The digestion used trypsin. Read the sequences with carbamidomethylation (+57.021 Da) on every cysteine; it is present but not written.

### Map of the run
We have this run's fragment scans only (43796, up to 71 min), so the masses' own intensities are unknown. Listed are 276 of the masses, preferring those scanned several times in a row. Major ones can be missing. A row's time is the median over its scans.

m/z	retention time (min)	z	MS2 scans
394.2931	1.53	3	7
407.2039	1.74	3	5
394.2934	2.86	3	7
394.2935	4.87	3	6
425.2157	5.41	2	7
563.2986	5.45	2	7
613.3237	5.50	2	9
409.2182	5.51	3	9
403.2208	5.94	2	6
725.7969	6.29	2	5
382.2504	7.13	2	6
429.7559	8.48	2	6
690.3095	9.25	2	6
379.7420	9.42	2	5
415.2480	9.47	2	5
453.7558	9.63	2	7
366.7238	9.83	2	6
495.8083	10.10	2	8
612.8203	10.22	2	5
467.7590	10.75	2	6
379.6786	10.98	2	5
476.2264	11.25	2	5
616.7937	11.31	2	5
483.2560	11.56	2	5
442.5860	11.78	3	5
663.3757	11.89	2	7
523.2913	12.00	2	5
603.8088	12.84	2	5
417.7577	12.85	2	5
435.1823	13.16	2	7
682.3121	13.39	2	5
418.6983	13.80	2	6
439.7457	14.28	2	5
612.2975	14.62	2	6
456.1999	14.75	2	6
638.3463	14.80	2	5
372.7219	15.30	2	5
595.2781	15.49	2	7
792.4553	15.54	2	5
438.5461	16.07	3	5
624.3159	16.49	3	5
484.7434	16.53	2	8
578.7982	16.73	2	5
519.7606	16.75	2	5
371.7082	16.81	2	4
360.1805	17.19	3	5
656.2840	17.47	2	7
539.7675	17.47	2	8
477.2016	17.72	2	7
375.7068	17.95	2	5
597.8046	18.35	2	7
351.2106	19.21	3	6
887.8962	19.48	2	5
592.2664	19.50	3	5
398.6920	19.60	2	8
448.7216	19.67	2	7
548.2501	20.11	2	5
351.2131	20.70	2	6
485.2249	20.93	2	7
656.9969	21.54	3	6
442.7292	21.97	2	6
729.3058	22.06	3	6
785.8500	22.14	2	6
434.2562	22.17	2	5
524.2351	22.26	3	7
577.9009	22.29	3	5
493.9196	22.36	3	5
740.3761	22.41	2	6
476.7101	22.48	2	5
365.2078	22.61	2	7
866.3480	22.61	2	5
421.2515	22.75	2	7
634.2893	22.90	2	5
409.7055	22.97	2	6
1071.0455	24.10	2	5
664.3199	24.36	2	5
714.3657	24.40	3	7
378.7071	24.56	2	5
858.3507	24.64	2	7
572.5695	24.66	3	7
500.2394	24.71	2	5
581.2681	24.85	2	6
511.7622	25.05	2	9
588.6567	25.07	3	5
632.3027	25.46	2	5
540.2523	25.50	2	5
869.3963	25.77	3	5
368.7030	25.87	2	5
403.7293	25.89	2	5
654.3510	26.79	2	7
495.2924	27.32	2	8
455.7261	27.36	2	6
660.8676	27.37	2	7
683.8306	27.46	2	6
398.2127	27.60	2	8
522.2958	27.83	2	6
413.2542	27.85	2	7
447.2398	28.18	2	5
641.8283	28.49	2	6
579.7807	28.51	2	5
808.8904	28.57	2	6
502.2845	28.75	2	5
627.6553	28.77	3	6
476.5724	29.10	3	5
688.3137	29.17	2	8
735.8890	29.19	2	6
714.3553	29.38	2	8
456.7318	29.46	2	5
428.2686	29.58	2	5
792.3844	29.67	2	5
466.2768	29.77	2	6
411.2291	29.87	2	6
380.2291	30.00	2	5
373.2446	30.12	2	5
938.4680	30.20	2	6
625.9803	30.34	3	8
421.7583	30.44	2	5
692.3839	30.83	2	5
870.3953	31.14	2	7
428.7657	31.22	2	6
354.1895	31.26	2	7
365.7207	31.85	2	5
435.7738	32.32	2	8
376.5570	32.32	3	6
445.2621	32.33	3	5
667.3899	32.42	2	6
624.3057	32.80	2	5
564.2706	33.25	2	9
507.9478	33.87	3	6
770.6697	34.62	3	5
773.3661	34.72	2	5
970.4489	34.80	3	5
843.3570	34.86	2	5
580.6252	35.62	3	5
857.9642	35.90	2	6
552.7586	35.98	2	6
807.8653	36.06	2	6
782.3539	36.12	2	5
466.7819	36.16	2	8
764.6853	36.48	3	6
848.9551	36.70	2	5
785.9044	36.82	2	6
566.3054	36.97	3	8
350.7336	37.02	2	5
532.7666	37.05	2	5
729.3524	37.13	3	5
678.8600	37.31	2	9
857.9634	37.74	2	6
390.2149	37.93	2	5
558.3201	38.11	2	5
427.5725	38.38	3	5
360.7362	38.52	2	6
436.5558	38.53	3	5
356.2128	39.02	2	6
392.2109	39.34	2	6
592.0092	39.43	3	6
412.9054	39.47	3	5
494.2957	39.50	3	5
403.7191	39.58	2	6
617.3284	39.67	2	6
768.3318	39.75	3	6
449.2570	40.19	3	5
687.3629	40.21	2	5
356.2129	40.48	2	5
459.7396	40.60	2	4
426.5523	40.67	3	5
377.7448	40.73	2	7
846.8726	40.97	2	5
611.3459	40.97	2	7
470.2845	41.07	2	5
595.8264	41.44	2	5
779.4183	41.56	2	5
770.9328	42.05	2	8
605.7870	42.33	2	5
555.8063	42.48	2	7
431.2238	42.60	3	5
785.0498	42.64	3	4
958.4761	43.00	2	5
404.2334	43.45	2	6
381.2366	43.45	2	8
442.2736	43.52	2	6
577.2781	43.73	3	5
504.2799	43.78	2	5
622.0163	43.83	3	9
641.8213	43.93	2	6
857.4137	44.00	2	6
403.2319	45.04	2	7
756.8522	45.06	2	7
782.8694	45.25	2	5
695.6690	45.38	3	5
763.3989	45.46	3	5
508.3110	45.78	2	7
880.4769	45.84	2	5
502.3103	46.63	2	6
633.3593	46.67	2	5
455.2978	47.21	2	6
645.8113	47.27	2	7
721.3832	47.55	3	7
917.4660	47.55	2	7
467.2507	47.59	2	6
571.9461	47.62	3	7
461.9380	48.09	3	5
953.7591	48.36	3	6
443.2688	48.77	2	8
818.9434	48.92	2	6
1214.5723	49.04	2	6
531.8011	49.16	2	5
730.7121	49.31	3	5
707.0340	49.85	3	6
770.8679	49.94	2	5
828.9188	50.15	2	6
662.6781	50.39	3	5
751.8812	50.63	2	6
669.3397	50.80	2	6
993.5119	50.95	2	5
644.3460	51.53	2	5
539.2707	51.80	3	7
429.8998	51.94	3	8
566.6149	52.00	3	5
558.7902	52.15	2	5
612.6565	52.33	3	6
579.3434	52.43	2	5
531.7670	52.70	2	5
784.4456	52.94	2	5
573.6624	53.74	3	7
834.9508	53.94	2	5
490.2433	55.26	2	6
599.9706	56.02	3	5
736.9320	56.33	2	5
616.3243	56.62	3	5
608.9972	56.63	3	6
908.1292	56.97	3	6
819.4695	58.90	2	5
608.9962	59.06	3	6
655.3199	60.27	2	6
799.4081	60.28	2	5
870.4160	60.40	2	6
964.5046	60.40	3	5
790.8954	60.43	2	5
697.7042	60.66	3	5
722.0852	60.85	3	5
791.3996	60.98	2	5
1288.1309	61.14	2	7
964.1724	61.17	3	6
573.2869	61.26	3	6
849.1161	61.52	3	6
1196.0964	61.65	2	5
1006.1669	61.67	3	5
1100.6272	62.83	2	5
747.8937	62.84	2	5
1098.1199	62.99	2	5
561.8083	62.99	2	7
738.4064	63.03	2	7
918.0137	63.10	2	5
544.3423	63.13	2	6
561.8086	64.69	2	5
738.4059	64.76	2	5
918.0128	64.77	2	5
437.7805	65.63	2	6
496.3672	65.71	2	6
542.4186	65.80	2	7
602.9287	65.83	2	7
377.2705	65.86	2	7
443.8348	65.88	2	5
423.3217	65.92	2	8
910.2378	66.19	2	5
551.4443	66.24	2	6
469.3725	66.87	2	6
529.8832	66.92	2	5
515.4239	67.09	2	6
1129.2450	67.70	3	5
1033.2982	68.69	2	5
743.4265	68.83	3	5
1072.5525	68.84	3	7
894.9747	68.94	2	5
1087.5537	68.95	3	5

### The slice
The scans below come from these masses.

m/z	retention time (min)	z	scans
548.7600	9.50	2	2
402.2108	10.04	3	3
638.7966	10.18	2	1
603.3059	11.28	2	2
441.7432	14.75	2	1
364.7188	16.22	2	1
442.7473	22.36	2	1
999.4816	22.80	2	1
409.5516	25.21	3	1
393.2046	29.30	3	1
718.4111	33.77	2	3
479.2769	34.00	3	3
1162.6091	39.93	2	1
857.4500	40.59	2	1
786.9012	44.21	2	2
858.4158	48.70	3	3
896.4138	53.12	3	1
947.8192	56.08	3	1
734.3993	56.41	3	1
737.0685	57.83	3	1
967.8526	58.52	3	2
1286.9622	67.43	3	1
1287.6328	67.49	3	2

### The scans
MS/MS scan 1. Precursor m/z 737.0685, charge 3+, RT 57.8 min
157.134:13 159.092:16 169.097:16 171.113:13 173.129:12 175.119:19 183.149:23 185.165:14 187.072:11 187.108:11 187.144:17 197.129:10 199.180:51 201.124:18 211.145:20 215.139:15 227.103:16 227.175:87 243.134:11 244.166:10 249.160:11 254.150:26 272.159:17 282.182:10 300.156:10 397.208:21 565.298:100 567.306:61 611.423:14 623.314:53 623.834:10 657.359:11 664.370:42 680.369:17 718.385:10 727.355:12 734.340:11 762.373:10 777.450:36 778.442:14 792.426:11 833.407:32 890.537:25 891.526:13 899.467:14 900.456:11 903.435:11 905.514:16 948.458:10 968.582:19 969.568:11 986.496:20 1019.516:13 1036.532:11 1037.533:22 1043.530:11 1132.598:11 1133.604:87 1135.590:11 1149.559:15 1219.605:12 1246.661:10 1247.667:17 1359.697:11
Possible peptides: {"GTIIGEGITFDDVLLVPAYSK via the M+1 peak": "90%"}
Interpreted peaks: a3 = 244.166, b3-H2O = 254.150, b3 = 272.159, internal-IGE = 300.156, y3 = 397.208, y5 = 565.298, y6 = 664.370, y7 = 777.450, y8 = 890.537, b12 = 1219.605

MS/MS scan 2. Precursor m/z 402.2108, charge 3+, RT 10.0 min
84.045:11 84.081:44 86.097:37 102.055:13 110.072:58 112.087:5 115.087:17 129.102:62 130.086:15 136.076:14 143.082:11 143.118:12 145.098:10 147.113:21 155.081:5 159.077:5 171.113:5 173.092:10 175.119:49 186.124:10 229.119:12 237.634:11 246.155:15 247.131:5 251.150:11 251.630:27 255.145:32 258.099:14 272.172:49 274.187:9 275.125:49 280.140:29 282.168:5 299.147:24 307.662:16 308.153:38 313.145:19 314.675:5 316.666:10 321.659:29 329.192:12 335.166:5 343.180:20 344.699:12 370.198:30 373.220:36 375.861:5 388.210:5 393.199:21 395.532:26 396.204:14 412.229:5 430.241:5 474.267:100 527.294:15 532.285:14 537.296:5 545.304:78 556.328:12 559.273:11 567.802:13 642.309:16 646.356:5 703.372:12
Possible peptides: {"HHLNGTATTPR": "99%"}
Interpreted peaks: imm. L/I = 86.097, imm. H = 110.072, imm. R-NH3 = 112.087, internal-TA-CO = 145.098, internal-TA-H2O = 155.081, internal-GT = 159.077, internal-TA = 173.092, y1 = 175.119, y4(2+) = 237.634, a2 = 247.131, internal-HL = 251.150, b4(2+) = 251.630, y2-NH3 = 255.145, y2 = 272.172, b2 = 275.125, b5(2+) = 280.140, y6-H2O(2+) = 314.675, b6-H2O(2+) = 321.659, b3-H2O = 370.198, y3 = 373.220, b3 = 388.210, precursor-H2O(3+) = 396.204, y4 = 474.267, y5-H2O = 527.294, y5 = 545.304, b5 = 559.273, b6-H2O = 642.309, y6 = 646.356, y7 = 703.372

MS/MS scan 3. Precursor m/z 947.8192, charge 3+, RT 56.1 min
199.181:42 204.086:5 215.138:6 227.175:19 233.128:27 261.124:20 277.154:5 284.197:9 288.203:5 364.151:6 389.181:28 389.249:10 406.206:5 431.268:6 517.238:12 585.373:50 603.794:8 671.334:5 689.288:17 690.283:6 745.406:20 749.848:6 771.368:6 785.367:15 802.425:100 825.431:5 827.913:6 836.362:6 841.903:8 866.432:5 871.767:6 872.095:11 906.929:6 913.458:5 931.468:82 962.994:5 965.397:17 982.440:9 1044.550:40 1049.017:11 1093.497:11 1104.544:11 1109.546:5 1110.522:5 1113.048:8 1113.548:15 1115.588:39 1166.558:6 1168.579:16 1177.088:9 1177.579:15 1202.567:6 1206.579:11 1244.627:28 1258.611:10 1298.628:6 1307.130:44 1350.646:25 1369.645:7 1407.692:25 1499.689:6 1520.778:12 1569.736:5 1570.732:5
Possible peptides: {"ILPYQQGDFEKLYEALEGCPVTIR via the M+2 peak": "99%"}
Interpreted peaks: a2 = 199.181, internal-TI = 215.138, b2 = 227.175, internal-PY-CO = 233.128, internal-PY = 261.124, internal-LY = 277.154, y2 = 288.203, internal-YEA = 364.151, internal-PYQ = 389.181, y3 = 389.249, internal-PYQQ = 517.238, y5 = 585.373, internal-PYQQGD = 689.288, y6 = 745.406, y7 = 802.425, y8-H2O = 913.458, y8 = 931.468, y16(2+) = 962.994, y9 = 1044.550, y18(2+) = 1049.017, y19-NH3(2+) = 1104.544, y19(2+) = 1113.048, y19(2+) M+1 = 1113.548, y10 = 1115.588, y20(2+) = 1177.088, y11 = 1244.627, y21(2+) = 1258.611, y22-NH3(2+) = 1298.628, y22(2+) = 1307.130, y12 = 1407.692, y13 = 1520.778

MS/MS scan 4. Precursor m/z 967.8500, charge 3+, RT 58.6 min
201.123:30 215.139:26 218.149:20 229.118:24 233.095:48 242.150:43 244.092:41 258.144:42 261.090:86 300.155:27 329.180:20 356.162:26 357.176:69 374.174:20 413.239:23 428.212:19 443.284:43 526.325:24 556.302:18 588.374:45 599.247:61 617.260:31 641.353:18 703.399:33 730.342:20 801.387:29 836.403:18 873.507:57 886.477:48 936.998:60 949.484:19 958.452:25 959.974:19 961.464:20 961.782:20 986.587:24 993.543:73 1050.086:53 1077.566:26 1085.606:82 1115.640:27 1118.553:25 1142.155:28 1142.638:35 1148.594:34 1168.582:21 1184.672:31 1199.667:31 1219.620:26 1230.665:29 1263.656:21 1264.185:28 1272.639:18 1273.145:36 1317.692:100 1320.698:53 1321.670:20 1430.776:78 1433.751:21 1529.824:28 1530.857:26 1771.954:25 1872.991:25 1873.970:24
Possible peptides: {"EMLQDIAILTGGQVISDELGLDLKEAK via the M+2 peak": "99%"}
Interpreted peaks: y2-NH3 = 201.123, internal-LT = 215.139, y2 = 218.149, internal-DI = 229.118, a2 = 233.095, internal-LQ = 242.150, internal-QD = 244.092, internal-KE = 258.144, b2 = 261.090, internal-DIA = 300.155, y3-H2O = 329.180, b3-H2O = 356.162, internal-LQD = 357.176, b3 = 374.174, internal-DIAI = 413.239, internal-QDIA = 428.212, y5 = 588.374, b5-H2O = 599.247, b5 = 617.260, y6 = 703.399, b6 = 730.342, b7 = 801.387, y8 = 873.507, y17(2+) = 886.477, y18(2+) = 936.998, y9 = 986.587, y19(2+) = 993.543, y20(2+) = 1050.086, y21(2+) = 1085.606, y10 = 1115.640, y22(2+) = 1142.155, b11-NH3 = 1168.582, y23(2+) = 1199.667, y11 = 1230.665, y12 = 1317.692, y13 = 1430.776, y14 = 1529.824, y17 = 1771.954, y18 = 1872.991

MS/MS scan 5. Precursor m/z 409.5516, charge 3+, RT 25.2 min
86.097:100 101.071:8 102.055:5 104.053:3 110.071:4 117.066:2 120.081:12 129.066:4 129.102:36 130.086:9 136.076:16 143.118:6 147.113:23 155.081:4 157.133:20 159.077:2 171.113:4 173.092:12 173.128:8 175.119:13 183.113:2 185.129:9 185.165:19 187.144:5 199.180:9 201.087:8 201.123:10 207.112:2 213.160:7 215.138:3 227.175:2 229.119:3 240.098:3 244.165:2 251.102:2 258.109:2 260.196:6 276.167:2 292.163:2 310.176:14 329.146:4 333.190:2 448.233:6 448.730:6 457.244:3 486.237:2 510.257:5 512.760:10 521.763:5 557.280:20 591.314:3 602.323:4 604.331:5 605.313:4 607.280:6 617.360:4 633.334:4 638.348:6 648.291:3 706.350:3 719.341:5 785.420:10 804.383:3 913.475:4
Possible peptides: {"LAEQFKAEYK": "99%"}
Interpreted peaks: imm. L/I = 86.097, imm. Q = 101.071, imm. E = 102.055, imm. F = 120.081, y1-H2O = 129.102, y1-NH3 = 130.086, imm. Y = 136.076, y1 = 147.113, a2 = 157.133, internal-AE-CO = 173.092, b2 = 185.129, internal-AE = 201.087, internal-EQ-H2O = 240.098, internal-EQ = 258.109, y2-H2O = 292.163, y2 = 310.176, internal-AEQ = 329.146, y7-H2O(2+) = 448.233, y7-NH3(2+) = 448.730, y7(2+) = 457.244, y4 = 510.257, y8-H2O(2+) = 512.760, y8(2+) = 521.763, y9(2+) = 557.280, y5 = 638.348, y6 = 785.420, y7 = 913.475

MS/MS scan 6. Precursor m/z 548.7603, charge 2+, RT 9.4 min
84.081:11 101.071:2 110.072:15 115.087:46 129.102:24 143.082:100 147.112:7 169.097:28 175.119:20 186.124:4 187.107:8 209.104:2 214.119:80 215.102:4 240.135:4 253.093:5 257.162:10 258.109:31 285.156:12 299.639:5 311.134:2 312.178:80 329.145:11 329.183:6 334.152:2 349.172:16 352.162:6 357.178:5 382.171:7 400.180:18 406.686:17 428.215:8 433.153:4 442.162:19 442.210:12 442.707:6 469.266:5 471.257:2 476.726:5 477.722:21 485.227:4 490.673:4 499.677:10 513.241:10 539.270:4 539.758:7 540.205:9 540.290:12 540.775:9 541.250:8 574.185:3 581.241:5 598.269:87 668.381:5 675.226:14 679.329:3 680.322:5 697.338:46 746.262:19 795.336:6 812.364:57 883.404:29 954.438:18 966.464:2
Possible peptides: {"AAAADVGNDHR": "99%"}
Interpreted peaks: imm. H = 110.072, a2 = 115.087, b2 = 143.082, y1 = 175.119, a3 = 186.124, internal-DV-CO = 187.107, b3 = 214.119, internal-DV = 215.102, internal-DH = 253.093, a4 = 257.162, internal-AAD = 258.109, b4 = 285.156, y5(2+) = 299.639, y2 = 312.178, internal-AAAD = 329.145, y6(2+) = 349.172, internal-AADV = 357.178, b5-H2O = 382.171, b5 = 400.180, y7(2+) = 406.686, y9(2+) = 477.722, y10(2+) = 513.241, precursor-H2O(2+) = 539.758, y4 = 541.250, y5-NH3 = 581.241, y5 = 598.269, y6-H2O = 679.329, y6 = 697.338, y7-NH3 = 795.336, y7 = 812.364, y8 = 883.404, y9 = 954.438

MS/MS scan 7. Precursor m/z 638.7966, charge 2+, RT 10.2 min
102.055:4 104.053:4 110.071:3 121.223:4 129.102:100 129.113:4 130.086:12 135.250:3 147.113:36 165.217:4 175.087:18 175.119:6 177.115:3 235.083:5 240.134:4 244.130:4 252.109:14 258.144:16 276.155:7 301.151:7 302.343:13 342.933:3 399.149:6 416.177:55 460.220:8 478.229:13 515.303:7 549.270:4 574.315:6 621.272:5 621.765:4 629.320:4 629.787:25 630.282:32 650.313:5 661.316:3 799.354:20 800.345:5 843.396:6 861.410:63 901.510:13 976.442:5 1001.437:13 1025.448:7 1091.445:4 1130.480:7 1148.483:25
Possible peptides: {"KGDDPNTAW[Oxidation]EK": "90%"}
Interpreted peaks: imm. E = 102.055, y1-H2O = 129.102, y1-NH3 = 130.086, y1 = 147.113, y2-H2O = 258.144, y2 = 276.155, b3 = 301.151, b4-NH3 = 399.149, b4 = 416.177, y3-H2O = 460.220, y3 = 478.229, y4 = 549.270, precursor-H2O(2+) = 629.787, precursor-NH3(2+) = 630.282, y5 = 650.313, b8 = 799.354, y7-H2O = 843.396, y7 = 861.410, y8 = 976.442, b9 = 1001.437, b10 = 1130.480, y10 = 1148.483

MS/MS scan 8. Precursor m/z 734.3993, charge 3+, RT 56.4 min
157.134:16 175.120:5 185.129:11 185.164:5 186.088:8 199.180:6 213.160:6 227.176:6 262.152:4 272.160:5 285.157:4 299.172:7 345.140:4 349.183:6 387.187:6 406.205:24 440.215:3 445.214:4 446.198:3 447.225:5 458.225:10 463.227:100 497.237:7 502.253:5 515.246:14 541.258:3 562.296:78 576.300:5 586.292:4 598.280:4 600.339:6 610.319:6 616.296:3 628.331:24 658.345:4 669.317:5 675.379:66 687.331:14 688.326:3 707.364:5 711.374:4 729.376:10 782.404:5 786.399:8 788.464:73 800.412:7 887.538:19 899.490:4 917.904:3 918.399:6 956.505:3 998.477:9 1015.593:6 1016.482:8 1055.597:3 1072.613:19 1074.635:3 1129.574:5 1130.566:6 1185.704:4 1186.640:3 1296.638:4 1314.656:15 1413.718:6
Possible peptides: {"ALSDAGITASELGQVLLVGGSSR": "99%"}
Interpreted peaks: a2 = 157.134, y1 = 175.120, b2 = 185.129, internal-VL-CO = 185.164, internal-GQ = 186.088, internal-LL-CO = 199.180, internal-VL = 213.160, internal-LL = 227.176, y2 = 262.152, b3 = 272.160, internal-GQV = 285.157, internal-LGQ = 299.172, y3 = 349.183, b4 = 387.187, y4 = 406.205, b5-H2O = 440.215, y5-H2O = 445.214, y5-NH3 = 446.198, b5 = 458.225, y5 = 463.227, b6-H2O = 497.237, b6 = 515.246, y6 = 562.296, a7 = 600.339, b7-H2O = 610.319, b7 = 628.331, y7 = 675.379, b8-H2O = 711.374, b8 = 729.376, b9-H2O = 782.404, y8 = 788.464, b9 = 800.412, y9 = 887.538, y19-NH3(2+) = 899.490, y20-H2O(2+) = 956.505, b11-H2O = 998.477, y10 = 1015.593, b11 = 1016.482, y11 = 1072.613, b12 = 1129.574, y12 = 1185.704, b14-H2O = 1296.638, b14 = 1314.656, b15 = 1413.718

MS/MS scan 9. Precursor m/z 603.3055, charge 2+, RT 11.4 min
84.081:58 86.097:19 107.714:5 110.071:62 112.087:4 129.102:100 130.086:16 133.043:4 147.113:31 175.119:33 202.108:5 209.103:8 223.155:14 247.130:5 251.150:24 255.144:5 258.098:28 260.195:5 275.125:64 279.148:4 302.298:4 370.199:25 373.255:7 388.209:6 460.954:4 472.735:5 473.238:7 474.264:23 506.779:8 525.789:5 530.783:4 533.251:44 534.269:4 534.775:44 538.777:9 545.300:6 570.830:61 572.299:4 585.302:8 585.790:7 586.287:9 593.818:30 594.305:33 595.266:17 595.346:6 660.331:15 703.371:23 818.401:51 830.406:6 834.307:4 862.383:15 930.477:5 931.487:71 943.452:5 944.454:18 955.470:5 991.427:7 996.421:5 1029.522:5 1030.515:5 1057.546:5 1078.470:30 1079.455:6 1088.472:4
Compared with scan 2, this peptide measures about 0.99 Da heavier. The peaks in common include that scan's b2, b3, y1, y4, y5 and y7.
Possible peptides: {"HHLN[Deamidated]GTATTPR": "99%"}
Interpreted peaks: imm. L/I = 86.097, imm. H = 110.071, imm. R-NH3 = 112.087, y1 = 175.119, internal-HL-CO = 223.155, a2 = 247.130, internal-HL = 251.150, y2-NH3 = 255.144, b2 = 275.125, b3-H2O = 370.199, b3 = 388.209, y4 = 474.264, y10(2+) = 534.775, y5 = 545.300, precursor-H2O(2+) = 594.305, y7 = 703.371, y8 = 818.401, y9 = 931.487

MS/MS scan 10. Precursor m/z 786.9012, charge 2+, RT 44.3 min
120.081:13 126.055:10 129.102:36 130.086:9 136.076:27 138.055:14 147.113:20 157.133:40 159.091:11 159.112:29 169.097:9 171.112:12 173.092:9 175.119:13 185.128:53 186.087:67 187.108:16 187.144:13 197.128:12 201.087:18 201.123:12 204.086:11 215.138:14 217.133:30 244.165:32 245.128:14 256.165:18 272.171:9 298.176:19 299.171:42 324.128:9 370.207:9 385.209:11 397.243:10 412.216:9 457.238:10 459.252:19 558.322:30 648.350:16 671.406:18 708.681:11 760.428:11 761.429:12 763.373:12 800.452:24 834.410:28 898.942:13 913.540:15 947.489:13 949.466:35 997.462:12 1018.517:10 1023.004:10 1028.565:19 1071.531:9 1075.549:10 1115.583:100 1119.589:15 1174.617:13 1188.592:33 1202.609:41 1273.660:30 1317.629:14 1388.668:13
Possible peptides: {"ALAECDLEIVSQPK": "99%"}
Interpreted peaks: y1-H2O = 129.102, y1-NH3 = 130.086, y1 = 147.113, a2 = 157.133, b2 = 185.128, y2 = 244.165, b3 = 256.165, b4 = 385.209, internal-VSQP = 412.216, y4 = 459.252, y5 = 558.322, y6 = 671.406, y7 = 800.452, y8 = 913.540, b9-H2O = 997.462, y9 = 1028.565, y10 = 1188.592, y11 = 1317.629, y12 = 1388.668

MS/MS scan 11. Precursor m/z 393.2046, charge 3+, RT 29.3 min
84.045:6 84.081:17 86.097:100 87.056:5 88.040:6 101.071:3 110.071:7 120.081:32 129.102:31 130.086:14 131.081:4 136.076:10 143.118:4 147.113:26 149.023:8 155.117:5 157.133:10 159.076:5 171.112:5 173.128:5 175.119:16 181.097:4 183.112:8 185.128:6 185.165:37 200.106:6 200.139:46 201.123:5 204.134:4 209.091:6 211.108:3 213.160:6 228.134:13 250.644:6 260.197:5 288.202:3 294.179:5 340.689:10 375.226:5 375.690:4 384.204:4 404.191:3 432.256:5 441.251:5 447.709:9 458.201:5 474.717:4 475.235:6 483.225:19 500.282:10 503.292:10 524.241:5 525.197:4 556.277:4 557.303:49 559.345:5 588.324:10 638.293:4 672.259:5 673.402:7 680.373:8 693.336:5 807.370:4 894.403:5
Possible peptides: {"VIASNHDFFK": "99%"}
Interpreted peaks: imm. K-NH3 = 84.081, imm. L/I = 86.097, imm. N = 87.056, imm. D = 88.040, imm. H = 110.071, imm. F = 120.081, y1-H2O = 129.102, y1-NH3 = 130.086, internal-AS-CO = 131.081, y1 = 147.113, internal-IA-CO = 157.133, internal-AS = 159.076, internal-IA = 185.128, a2 = 185.165, b2 = 213.160, y2 = 294.179, y6(2+) = 404.191, y3 = 441.251, y7(2+) = 447.709, y8-NH3(2+) = 474.717, y8(2+) = 483.225, y4 = 556.277, y5 = 693.336, y6 = 807.370, y7 = 894.403

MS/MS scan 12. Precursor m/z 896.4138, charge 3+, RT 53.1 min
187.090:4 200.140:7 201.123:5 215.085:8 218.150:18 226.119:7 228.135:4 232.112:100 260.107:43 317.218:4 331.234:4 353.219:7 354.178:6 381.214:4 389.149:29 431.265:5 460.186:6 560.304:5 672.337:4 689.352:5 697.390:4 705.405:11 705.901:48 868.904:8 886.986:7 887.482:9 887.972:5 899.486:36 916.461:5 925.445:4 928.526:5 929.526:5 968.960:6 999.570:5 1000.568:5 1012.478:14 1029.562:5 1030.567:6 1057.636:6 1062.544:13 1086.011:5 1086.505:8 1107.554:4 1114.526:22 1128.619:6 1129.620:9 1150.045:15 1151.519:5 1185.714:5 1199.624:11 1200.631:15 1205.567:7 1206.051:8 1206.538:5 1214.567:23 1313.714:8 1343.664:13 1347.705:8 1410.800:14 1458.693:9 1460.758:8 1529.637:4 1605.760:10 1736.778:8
Possible peptides: {"CVEAGFSSIMFDGSHYPIEENVAK": "90%"}
Interpreted peaks: y2-H2O = 200.140, y2-NH3 = 201.123, y2 = 218.150, a2 = 232.112, b2 = 260.107, y3 = 317.218, b3 = 389.149, y4 = 431.265, b4 = 460.186, y5 = 560.304, y12(2+) = 672.337, y6 = 689.352, y15(2+) = 868.904, y8 = 899.486, y16(2+) = 925.445, y17(2+) = 968.960, y18(2+) = 1012.478, y9 = 1062.544, y19(2+) = 1086.011, y19(2+) M+1 = 1086.505, y20(2+) = 1114.526, y21(2+) = 1150.045, y10 = 1199.624, y10 M+1 = 1200.631, y22-H2O(2+) = 1205.567, y22-NH3(2+) = 1206.051, y22(2+) = 1214.567, y12 = 1343.664, y13 = 1458.693, y14 = 1605.760, y15 = 1736.778

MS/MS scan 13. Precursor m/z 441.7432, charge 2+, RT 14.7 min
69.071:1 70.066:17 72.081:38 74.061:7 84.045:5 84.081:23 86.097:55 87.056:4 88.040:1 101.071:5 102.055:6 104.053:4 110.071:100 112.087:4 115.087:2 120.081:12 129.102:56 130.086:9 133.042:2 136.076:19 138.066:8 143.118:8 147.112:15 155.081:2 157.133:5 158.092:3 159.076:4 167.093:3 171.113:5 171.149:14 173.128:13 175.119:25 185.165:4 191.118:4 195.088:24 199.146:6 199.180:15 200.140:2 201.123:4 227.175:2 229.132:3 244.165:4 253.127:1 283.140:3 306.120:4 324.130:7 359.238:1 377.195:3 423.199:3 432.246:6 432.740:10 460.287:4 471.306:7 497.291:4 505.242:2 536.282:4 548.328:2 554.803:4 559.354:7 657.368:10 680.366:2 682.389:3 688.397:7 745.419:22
Possible peptides: {"HGEVTLAR": "99%"}
Interpreted peaks: imm. V = 72.081, imm. T = 74.061, imm. E-H2O = 84.045, imm. L/I = 86.097, imm. E = 102.055, imm. H = 110.071, imm. R-NH3 = 112.087, y1-NH3 = 158.092, a2 = 167.093, internal-VT-CO = 173.128, y1 = 175.119, b2 = 195.088, internal-VT = 201.123, y2-NH3 = 229.132, b3-H2O = 306.120, b3 = 324.130, y3 = 359.238, b4 = 423.199, precursor-H2O(2+) = 432.740, y4 = 460.287, y5 = 559.354, y6 = 688.397, y7 = 745.419

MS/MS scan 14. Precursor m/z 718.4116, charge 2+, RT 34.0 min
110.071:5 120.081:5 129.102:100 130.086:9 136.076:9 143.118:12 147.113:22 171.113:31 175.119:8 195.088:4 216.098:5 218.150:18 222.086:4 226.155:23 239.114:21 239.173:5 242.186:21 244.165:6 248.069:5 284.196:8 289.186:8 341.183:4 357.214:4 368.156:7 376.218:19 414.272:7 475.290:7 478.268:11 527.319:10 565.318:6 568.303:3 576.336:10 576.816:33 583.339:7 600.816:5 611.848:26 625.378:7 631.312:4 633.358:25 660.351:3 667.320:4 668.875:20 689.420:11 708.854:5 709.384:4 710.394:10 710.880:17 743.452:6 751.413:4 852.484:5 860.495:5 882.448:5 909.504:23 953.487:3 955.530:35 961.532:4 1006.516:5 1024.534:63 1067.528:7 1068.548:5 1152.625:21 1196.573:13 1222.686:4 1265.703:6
Possible peptides: {"VALKDGYLTVSAAK": "99%"}
Interpreted peaks: y1-H2O = 129.102, y1-NH3 = 130.086, imm. Y = 136.076, a2 = 143.118, y1 = 147.113, b2 = 171.113, y2 = 218.150, internal-LK = 242.186, b3 = 284.196, y3 = 289.186, internal-LKD = 357.214, y4 = 376.218, y5 = 475.290, b5 = 527.319, b11-H2O(2+) = 565.318, y11-NH3(2+) = 568.303, y6 = 576.336, y11(2+) = 576.816, y12(2+) = 633.358, y13(2+) = 668.875, y7 = 689.420, y8 = 852.484, b8 = 860.495, y9 = 909.504, b9 = 961.532, y10-H2O = 1006.516, y10 = 1024.534, y11 = 1152.625, y12 = 1265.703

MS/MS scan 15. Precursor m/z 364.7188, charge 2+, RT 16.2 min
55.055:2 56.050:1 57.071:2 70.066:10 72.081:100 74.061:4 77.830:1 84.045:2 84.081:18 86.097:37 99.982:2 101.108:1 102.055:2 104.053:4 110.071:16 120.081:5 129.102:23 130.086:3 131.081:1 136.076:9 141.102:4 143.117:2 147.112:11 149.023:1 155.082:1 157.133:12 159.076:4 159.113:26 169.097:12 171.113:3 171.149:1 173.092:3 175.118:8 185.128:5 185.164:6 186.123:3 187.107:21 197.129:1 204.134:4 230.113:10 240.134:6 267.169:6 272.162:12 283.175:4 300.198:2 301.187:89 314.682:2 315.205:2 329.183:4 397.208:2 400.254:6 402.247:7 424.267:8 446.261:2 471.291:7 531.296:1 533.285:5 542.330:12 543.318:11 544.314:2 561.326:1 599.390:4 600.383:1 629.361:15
Possible peptides: {"VSAAVPGK": "99%"}
Interpreted peaks: imm. P = 70.066, imm. V = 72.081, imm. K-NH3 = 84.081, imm. K = 101.108, y1-H2O = 129.102, y1-NH3 = 130.086, internal-SA-CO = 131.081, internal-AV-CO = 143.117, y1 = 147.112, internal-PG = 155.082, internal-SA = 159.076, a2 = 159.113, b2-H2O = 169.097, internal-AV = 171.113, y2-H2O = 186.123, b2 = 187.107, internal-VP = 197.129, y2 = 204.134, internal-SAA = 230.113, b3-H2O = 240.134, y3-H2O = 283.175, y3 = 301.187, b4 = 329.183, y4 = 400.254, y5 = 471.291, y6 = 542.330, y7 = 629.361

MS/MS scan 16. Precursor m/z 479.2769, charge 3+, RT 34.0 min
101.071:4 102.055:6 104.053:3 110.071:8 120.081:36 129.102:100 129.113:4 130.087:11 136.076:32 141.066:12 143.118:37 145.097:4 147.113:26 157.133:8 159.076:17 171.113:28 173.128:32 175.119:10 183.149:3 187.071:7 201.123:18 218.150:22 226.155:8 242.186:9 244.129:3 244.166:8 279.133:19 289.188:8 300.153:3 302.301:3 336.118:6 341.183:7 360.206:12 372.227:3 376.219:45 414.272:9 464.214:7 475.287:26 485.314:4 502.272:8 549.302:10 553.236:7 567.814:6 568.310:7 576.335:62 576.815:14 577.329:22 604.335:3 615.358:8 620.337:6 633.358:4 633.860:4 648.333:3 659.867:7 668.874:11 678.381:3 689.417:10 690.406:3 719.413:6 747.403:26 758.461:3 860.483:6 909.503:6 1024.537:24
The same neutral mass as scan 14, in a different charge state and at about the same time. Shared peaks include that scan's y5, y6, y7, y9, y10, y11(2+), y12(2+) and y13(2+).
Possible peptides: {"VALKDGYLTVSAAK": "99%"}
Interpreted peaks: y1-H2O = 129.102, y1-NH3 = 130.087, imm. Y = 136.076, internal-SA-H2O = 141.066, a2 = 143.118, y3(2+) = 145.097, y1 = 147.113, internal-SA = 159.076, b2 = 171.113, y2-NH3 = 201.123, y2 = 218.150, internal-LK = 242.186, internal-KD = 244.129, y3 = 289.188, internal-DGY = 336.118, y4 = 376.219, internal-KDGY = 464.214, y5 = 475.287, y11-H2O(2+) = 567.814, y6 = 576.335, y11(2+) = 576.815, y12(2+) = 633.358, y12(2+) M+1 = 633.860, y13-H2O(2+) = 659.867, y13(2+) = 668.874, y7 = 689.417, a7 = 719.413, b7 = 747.403, b8 = 860.483, y9 = 909.503, y10 = 1024.537

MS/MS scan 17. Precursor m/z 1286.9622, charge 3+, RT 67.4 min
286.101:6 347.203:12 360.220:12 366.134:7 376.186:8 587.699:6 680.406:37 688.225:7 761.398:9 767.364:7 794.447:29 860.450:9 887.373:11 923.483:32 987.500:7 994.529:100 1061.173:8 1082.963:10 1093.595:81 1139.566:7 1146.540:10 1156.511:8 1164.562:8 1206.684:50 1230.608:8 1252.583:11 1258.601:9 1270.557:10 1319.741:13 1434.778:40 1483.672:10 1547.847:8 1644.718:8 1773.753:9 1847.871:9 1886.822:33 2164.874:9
Possible peptides: {"STDTFNYATYHTLEEIYDFLDLLVAENPHLVSK": "90%"}
Interpreted peaks: b3-H2O = 286.101, internal-DFL = 376.186, y6 = 680.406, y7 = 794.447, b15(2+) = 887.373, y8 = 923.483, y9 = 994.529, b18(2+) = 1082.963, y10 = 1093.595, b19(2+) = 1156.511, y11 = 1206.684, b21(2+) = 1270.557, y13 = 1434.778, b14 = 1644.718, b15 = 1773.753, b32-H2O(2+) = 1847.871, b16 = 1886.822

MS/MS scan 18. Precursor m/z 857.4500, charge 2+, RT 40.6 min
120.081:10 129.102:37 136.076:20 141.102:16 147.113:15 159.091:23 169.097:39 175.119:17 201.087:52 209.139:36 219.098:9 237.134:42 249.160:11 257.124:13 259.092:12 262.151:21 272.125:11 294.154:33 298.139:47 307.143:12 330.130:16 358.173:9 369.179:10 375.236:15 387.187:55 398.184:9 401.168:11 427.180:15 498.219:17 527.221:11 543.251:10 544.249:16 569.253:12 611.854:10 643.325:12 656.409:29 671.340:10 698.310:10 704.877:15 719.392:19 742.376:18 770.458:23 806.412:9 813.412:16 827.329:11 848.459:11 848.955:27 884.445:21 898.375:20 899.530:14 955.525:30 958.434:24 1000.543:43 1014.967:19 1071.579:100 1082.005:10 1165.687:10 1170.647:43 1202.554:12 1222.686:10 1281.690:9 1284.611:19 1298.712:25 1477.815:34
Possible peptides: {"WTQQVATENPALISR": "99%"}
Interpreted peaks: imm. W = 159.091, y1 = 175.119, y2 = 262.151, internal-TQQ = 358.173, y3 = 375.236, b3-H2O = 398.184, b4-NH3 = 527.221, b4 = 544.249, b5 = 643.325, y6 = 656.409, y13-H2O(2+) = 704.877, y7 = 770.458, y9 = 1000.543, y10 = 1071.579, y11 = 1170.647, y12-NH3 = 1281.690, y12 = 1298.712

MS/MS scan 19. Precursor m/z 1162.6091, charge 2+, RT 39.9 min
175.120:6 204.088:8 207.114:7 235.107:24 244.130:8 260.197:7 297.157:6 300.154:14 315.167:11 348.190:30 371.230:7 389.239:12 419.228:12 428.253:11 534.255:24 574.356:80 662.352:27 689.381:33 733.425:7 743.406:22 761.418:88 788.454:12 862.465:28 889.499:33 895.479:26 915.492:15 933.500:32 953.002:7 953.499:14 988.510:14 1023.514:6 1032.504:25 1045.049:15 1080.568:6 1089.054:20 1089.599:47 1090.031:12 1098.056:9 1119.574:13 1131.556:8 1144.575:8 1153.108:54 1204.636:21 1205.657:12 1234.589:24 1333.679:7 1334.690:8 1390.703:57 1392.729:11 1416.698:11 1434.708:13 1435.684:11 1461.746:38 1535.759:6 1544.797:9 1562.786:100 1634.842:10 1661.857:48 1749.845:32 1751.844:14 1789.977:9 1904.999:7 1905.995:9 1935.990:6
Possible peptides: {"YALADKVTAGEDSITVDGKEIK via the M+1 peak": "99%"}
Interpreted peaks: a2 = 207.114, b2 = 235.107, internal-DK = 244.130, y2 = 260.197, internal-LAD = 300.154, internal-ADK = 315.167, b3 = 348.190, y3-H2O = 371.230, y3 = 389.239, b4 = 419.228, internal-LADK = 428.253, b5 = 534.255, y5 = 574.356, b6 = 662.352, y6 = 689.381, a7 = 733.425, b7-H2O = 743.406, b7 = 761.418, y7 = 788.454, b8 = 862.465, y8 = 889.499, y17(2+) = 895.479, b9-H2O = 915.492, b9 = 933.500, y18(2+) = 953.002, y18(2+) M+1 = 953.499, y19(2+) = 988.510, b20-H2O(2+) = 1023.514, b20(2+) = 1032.504, y20(2+) = 1045.049, y21(2+) = 1080.568, b21(2+) = 1089.054, y10 = 1089.599, b11 = 1119.574, precursor-H2O(2+) = 1153.108, y11 = 1204.636, b12 = 1234.589, y12 = 1333.679, y12 M+1 = 1334.690, y13 = 1390.703, b14-H2O = 1416.698, b14 = 1434.708, y14 = 1461.746, b15 = 1535.759, y15-H2O = 1544.797, y15 = 1562.786, b16 = 1634.842, y16 = 1661.857, b17 = 1749.845, y17 = 1789.977, y18 = 1904.999, y18 M+1 = 1905.995

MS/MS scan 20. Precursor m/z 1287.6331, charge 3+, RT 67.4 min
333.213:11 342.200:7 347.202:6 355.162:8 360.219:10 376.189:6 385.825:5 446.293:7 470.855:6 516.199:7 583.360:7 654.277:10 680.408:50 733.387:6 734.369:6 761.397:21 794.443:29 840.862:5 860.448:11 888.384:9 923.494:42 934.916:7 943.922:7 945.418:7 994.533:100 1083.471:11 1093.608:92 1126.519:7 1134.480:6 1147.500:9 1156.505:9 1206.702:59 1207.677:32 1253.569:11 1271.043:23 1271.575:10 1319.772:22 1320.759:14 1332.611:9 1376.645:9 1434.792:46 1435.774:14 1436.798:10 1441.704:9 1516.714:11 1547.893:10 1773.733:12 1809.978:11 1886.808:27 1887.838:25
Possible peptides: {"STDTFNYATYHTLEEIYDFLDLLVAENPHLVSK via the M+2 peak": "75%", "STDTFN[Deamidated]YATYHTLEEIYDFLDLLVAENPHLVSK via the M+1 peak": "15%"}
Interpreted peaks for the leading candidate: y3 = 333.213, internal-LDL = 342.200, internal-DFL = 376.189, y4 = 446.293, y5 = 583.360, y6 = 680.408, y7 = 794.443, y8 = 923.494, b16-H2O(2+) = 934.916, b16(2+) = 943.922, y9 = 994.533, y10 = 1093.608, b19-H2O(2+) = 1147.500, b19(2+) = 1156.505, y11 = 1206.702, y12 = 1319.772, y13 = 1434.792, y14 = 1547.893, b15 = 1773.733, y16 = 1809.978, b16 = 1886.808

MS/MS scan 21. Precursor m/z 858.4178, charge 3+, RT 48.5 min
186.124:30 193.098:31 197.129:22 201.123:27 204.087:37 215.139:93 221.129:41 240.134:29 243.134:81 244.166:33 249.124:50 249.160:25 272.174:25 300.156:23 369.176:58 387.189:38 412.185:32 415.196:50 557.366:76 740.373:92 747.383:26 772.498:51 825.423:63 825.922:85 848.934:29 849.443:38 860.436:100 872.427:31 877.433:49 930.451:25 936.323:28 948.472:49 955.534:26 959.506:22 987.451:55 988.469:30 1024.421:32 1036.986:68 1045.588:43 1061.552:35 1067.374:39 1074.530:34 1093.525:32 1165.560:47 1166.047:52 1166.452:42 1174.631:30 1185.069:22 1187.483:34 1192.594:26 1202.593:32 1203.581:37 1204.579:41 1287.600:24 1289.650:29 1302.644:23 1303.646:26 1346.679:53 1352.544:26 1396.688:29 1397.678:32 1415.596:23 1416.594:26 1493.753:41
Possible peptides: {"AGVATMFPQAIAMAAVFDDEEMKK via the M+2 peak": "35%", "NM[Oxidation]PEILHHLTTDRNTQIHACR": "10%"}
Interpreted peaks for the leading candidate: y8-NH3 = 1024.421, b13 = 1289.650

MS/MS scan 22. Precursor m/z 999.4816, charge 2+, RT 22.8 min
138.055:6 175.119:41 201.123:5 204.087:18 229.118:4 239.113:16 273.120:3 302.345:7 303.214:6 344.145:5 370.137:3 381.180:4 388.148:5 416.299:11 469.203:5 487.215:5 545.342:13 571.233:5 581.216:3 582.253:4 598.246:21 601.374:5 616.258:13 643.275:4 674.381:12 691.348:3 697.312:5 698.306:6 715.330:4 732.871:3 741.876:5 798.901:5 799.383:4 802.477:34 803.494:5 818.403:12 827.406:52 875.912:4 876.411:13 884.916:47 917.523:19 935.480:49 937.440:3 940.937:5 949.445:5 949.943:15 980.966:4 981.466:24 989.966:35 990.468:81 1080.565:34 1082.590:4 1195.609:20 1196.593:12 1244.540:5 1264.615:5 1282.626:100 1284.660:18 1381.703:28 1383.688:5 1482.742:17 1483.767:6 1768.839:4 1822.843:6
Possible peptides: {"VEDGNTVSDYDKEEIKR via the M+1 peak": "99%"}
Interpreted peaks: y1 = 175.119, a2 = 201.123, b2 = 229.118, internal-GNT = 273.120, y2 = 303.214, b3 = 344.145, internal-DGNT = 388.148, y3 = 416.299, y4 = 545.342, b6-H2O = 598.246, b6 = 616.258, y5 = 674.381, y11(2+) = 691.348, b7-H2O = 697.312, b7-NH3 = 698.306, b7 = 715.330, y12-H2O(2+) = 732.871, y12(2+) = 741.876, y13(2+) = 798.901, y6 = 802.477, y14-H2O(2+) = 818.403, y14(2+) = 827.406, y15-H2O(2+) = 875.912, y15-NH3(2+) = 876.411, y15(2+) = 884.916, y16-NH3(2+) = 940.937, y16(2+) = 949.445, y16(2+) M+1 = 949.943, precursor-H2O(2+) = 989.966, precursor-NH3(2+) = 990.468, y8 = 1080.565, y9 = 1195.609, y10-H2O = 1264.615, y10 = 1282.626, y11 = 1381.703, y12 = 1482.742, y15 = 1768.839, b16 = 1822.843

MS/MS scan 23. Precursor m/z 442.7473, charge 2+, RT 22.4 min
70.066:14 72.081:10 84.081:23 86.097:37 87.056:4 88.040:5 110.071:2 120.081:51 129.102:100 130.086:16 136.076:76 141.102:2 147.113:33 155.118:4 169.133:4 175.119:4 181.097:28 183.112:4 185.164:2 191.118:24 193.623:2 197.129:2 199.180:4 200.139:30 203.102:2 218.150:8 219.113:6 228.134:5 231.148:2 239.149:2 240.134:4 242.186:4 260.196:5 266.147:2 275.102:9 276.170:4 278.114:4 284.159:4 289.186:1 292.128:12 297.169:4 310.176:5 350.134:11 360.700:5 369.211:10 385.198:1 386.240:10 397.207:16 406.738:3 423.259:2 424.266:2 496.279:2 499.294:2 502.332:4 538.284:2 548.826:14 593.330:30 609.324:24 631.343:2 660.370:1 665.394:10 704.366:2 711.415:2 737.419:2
Possible peptides: {"FKEGYIK": "65%"}
Interpreted peaks: imm. K-NH3 = 84.081, imm. L/I = 86.097, imm. F = 120.081, y1-H2O = 129.102, y1-NH3 = 130.086, imm. Y = 136.076, y1 = 147.113, y2-H2O = 242.186, y2 = 260.196, b2 = 276.170, internal-EGY = 350.134, y6-NH3(2+) = 360.700, y6(2+) = 369.211, y3 = 423.259, y5 = 609.324, y6 = 737.419

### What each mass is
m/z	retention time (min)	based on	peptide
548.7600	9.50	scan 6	AAAADVGNDHR
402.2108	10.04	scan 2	HHLNGTATTPR
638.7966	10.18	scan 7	KGDDPNTAW[Oxidation]EK
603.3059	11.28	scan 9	HHLN[Deamidated]GTATTPR
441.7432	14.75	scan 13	HGEVTLAR
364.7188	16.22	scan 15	VSAAVPGK
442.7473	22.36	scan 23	FKEGYIK (uncertain)
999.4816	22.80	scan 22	VEDGNTVSDYDKEEIKR via the M+1 peak
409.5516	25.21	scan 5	LAEQFKAEYK
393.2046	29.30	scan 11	VIASNHDFFK
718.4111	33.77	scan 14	VALKDGYLTVSAAK
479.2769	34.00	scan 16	VALKDGYLTVSAAK
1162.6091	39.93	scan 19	YALADKVTAGEDSITVDGKEIK via the M+1 peak
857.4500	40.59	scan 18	WTQQVATENPALISR
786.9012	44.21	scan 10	ALAECDLEIVSQPK
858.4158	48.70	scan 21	AGVATMFPQAIAMAAVFDDEEMKK via the M+2 peak (only a guess)
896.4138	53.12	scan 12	CVEAGFSSIMFDGSHYPIEENVAK
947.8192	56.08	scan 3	ILPYQQGDFEKLYEALEGCPVTIR via the M+2 peak
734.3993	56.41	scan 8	ALSDAGITASELGQVLLVGGSSR
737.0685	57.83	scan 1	GTIIGEGITFDDVLLVPAYSK via the M+1 peak
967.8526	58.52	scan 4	EMLQDIAILTGGQVISDELGLDLKEAK via the M+2 peak
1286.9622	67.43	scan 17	STDTFNYATYHTLEEIYDFLDLLVAENPHLVSK
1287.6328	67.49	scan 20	STDTFNYATYHTLEEIYDFLDLLVAENPHLVSK via the M+2 peak (uncertain)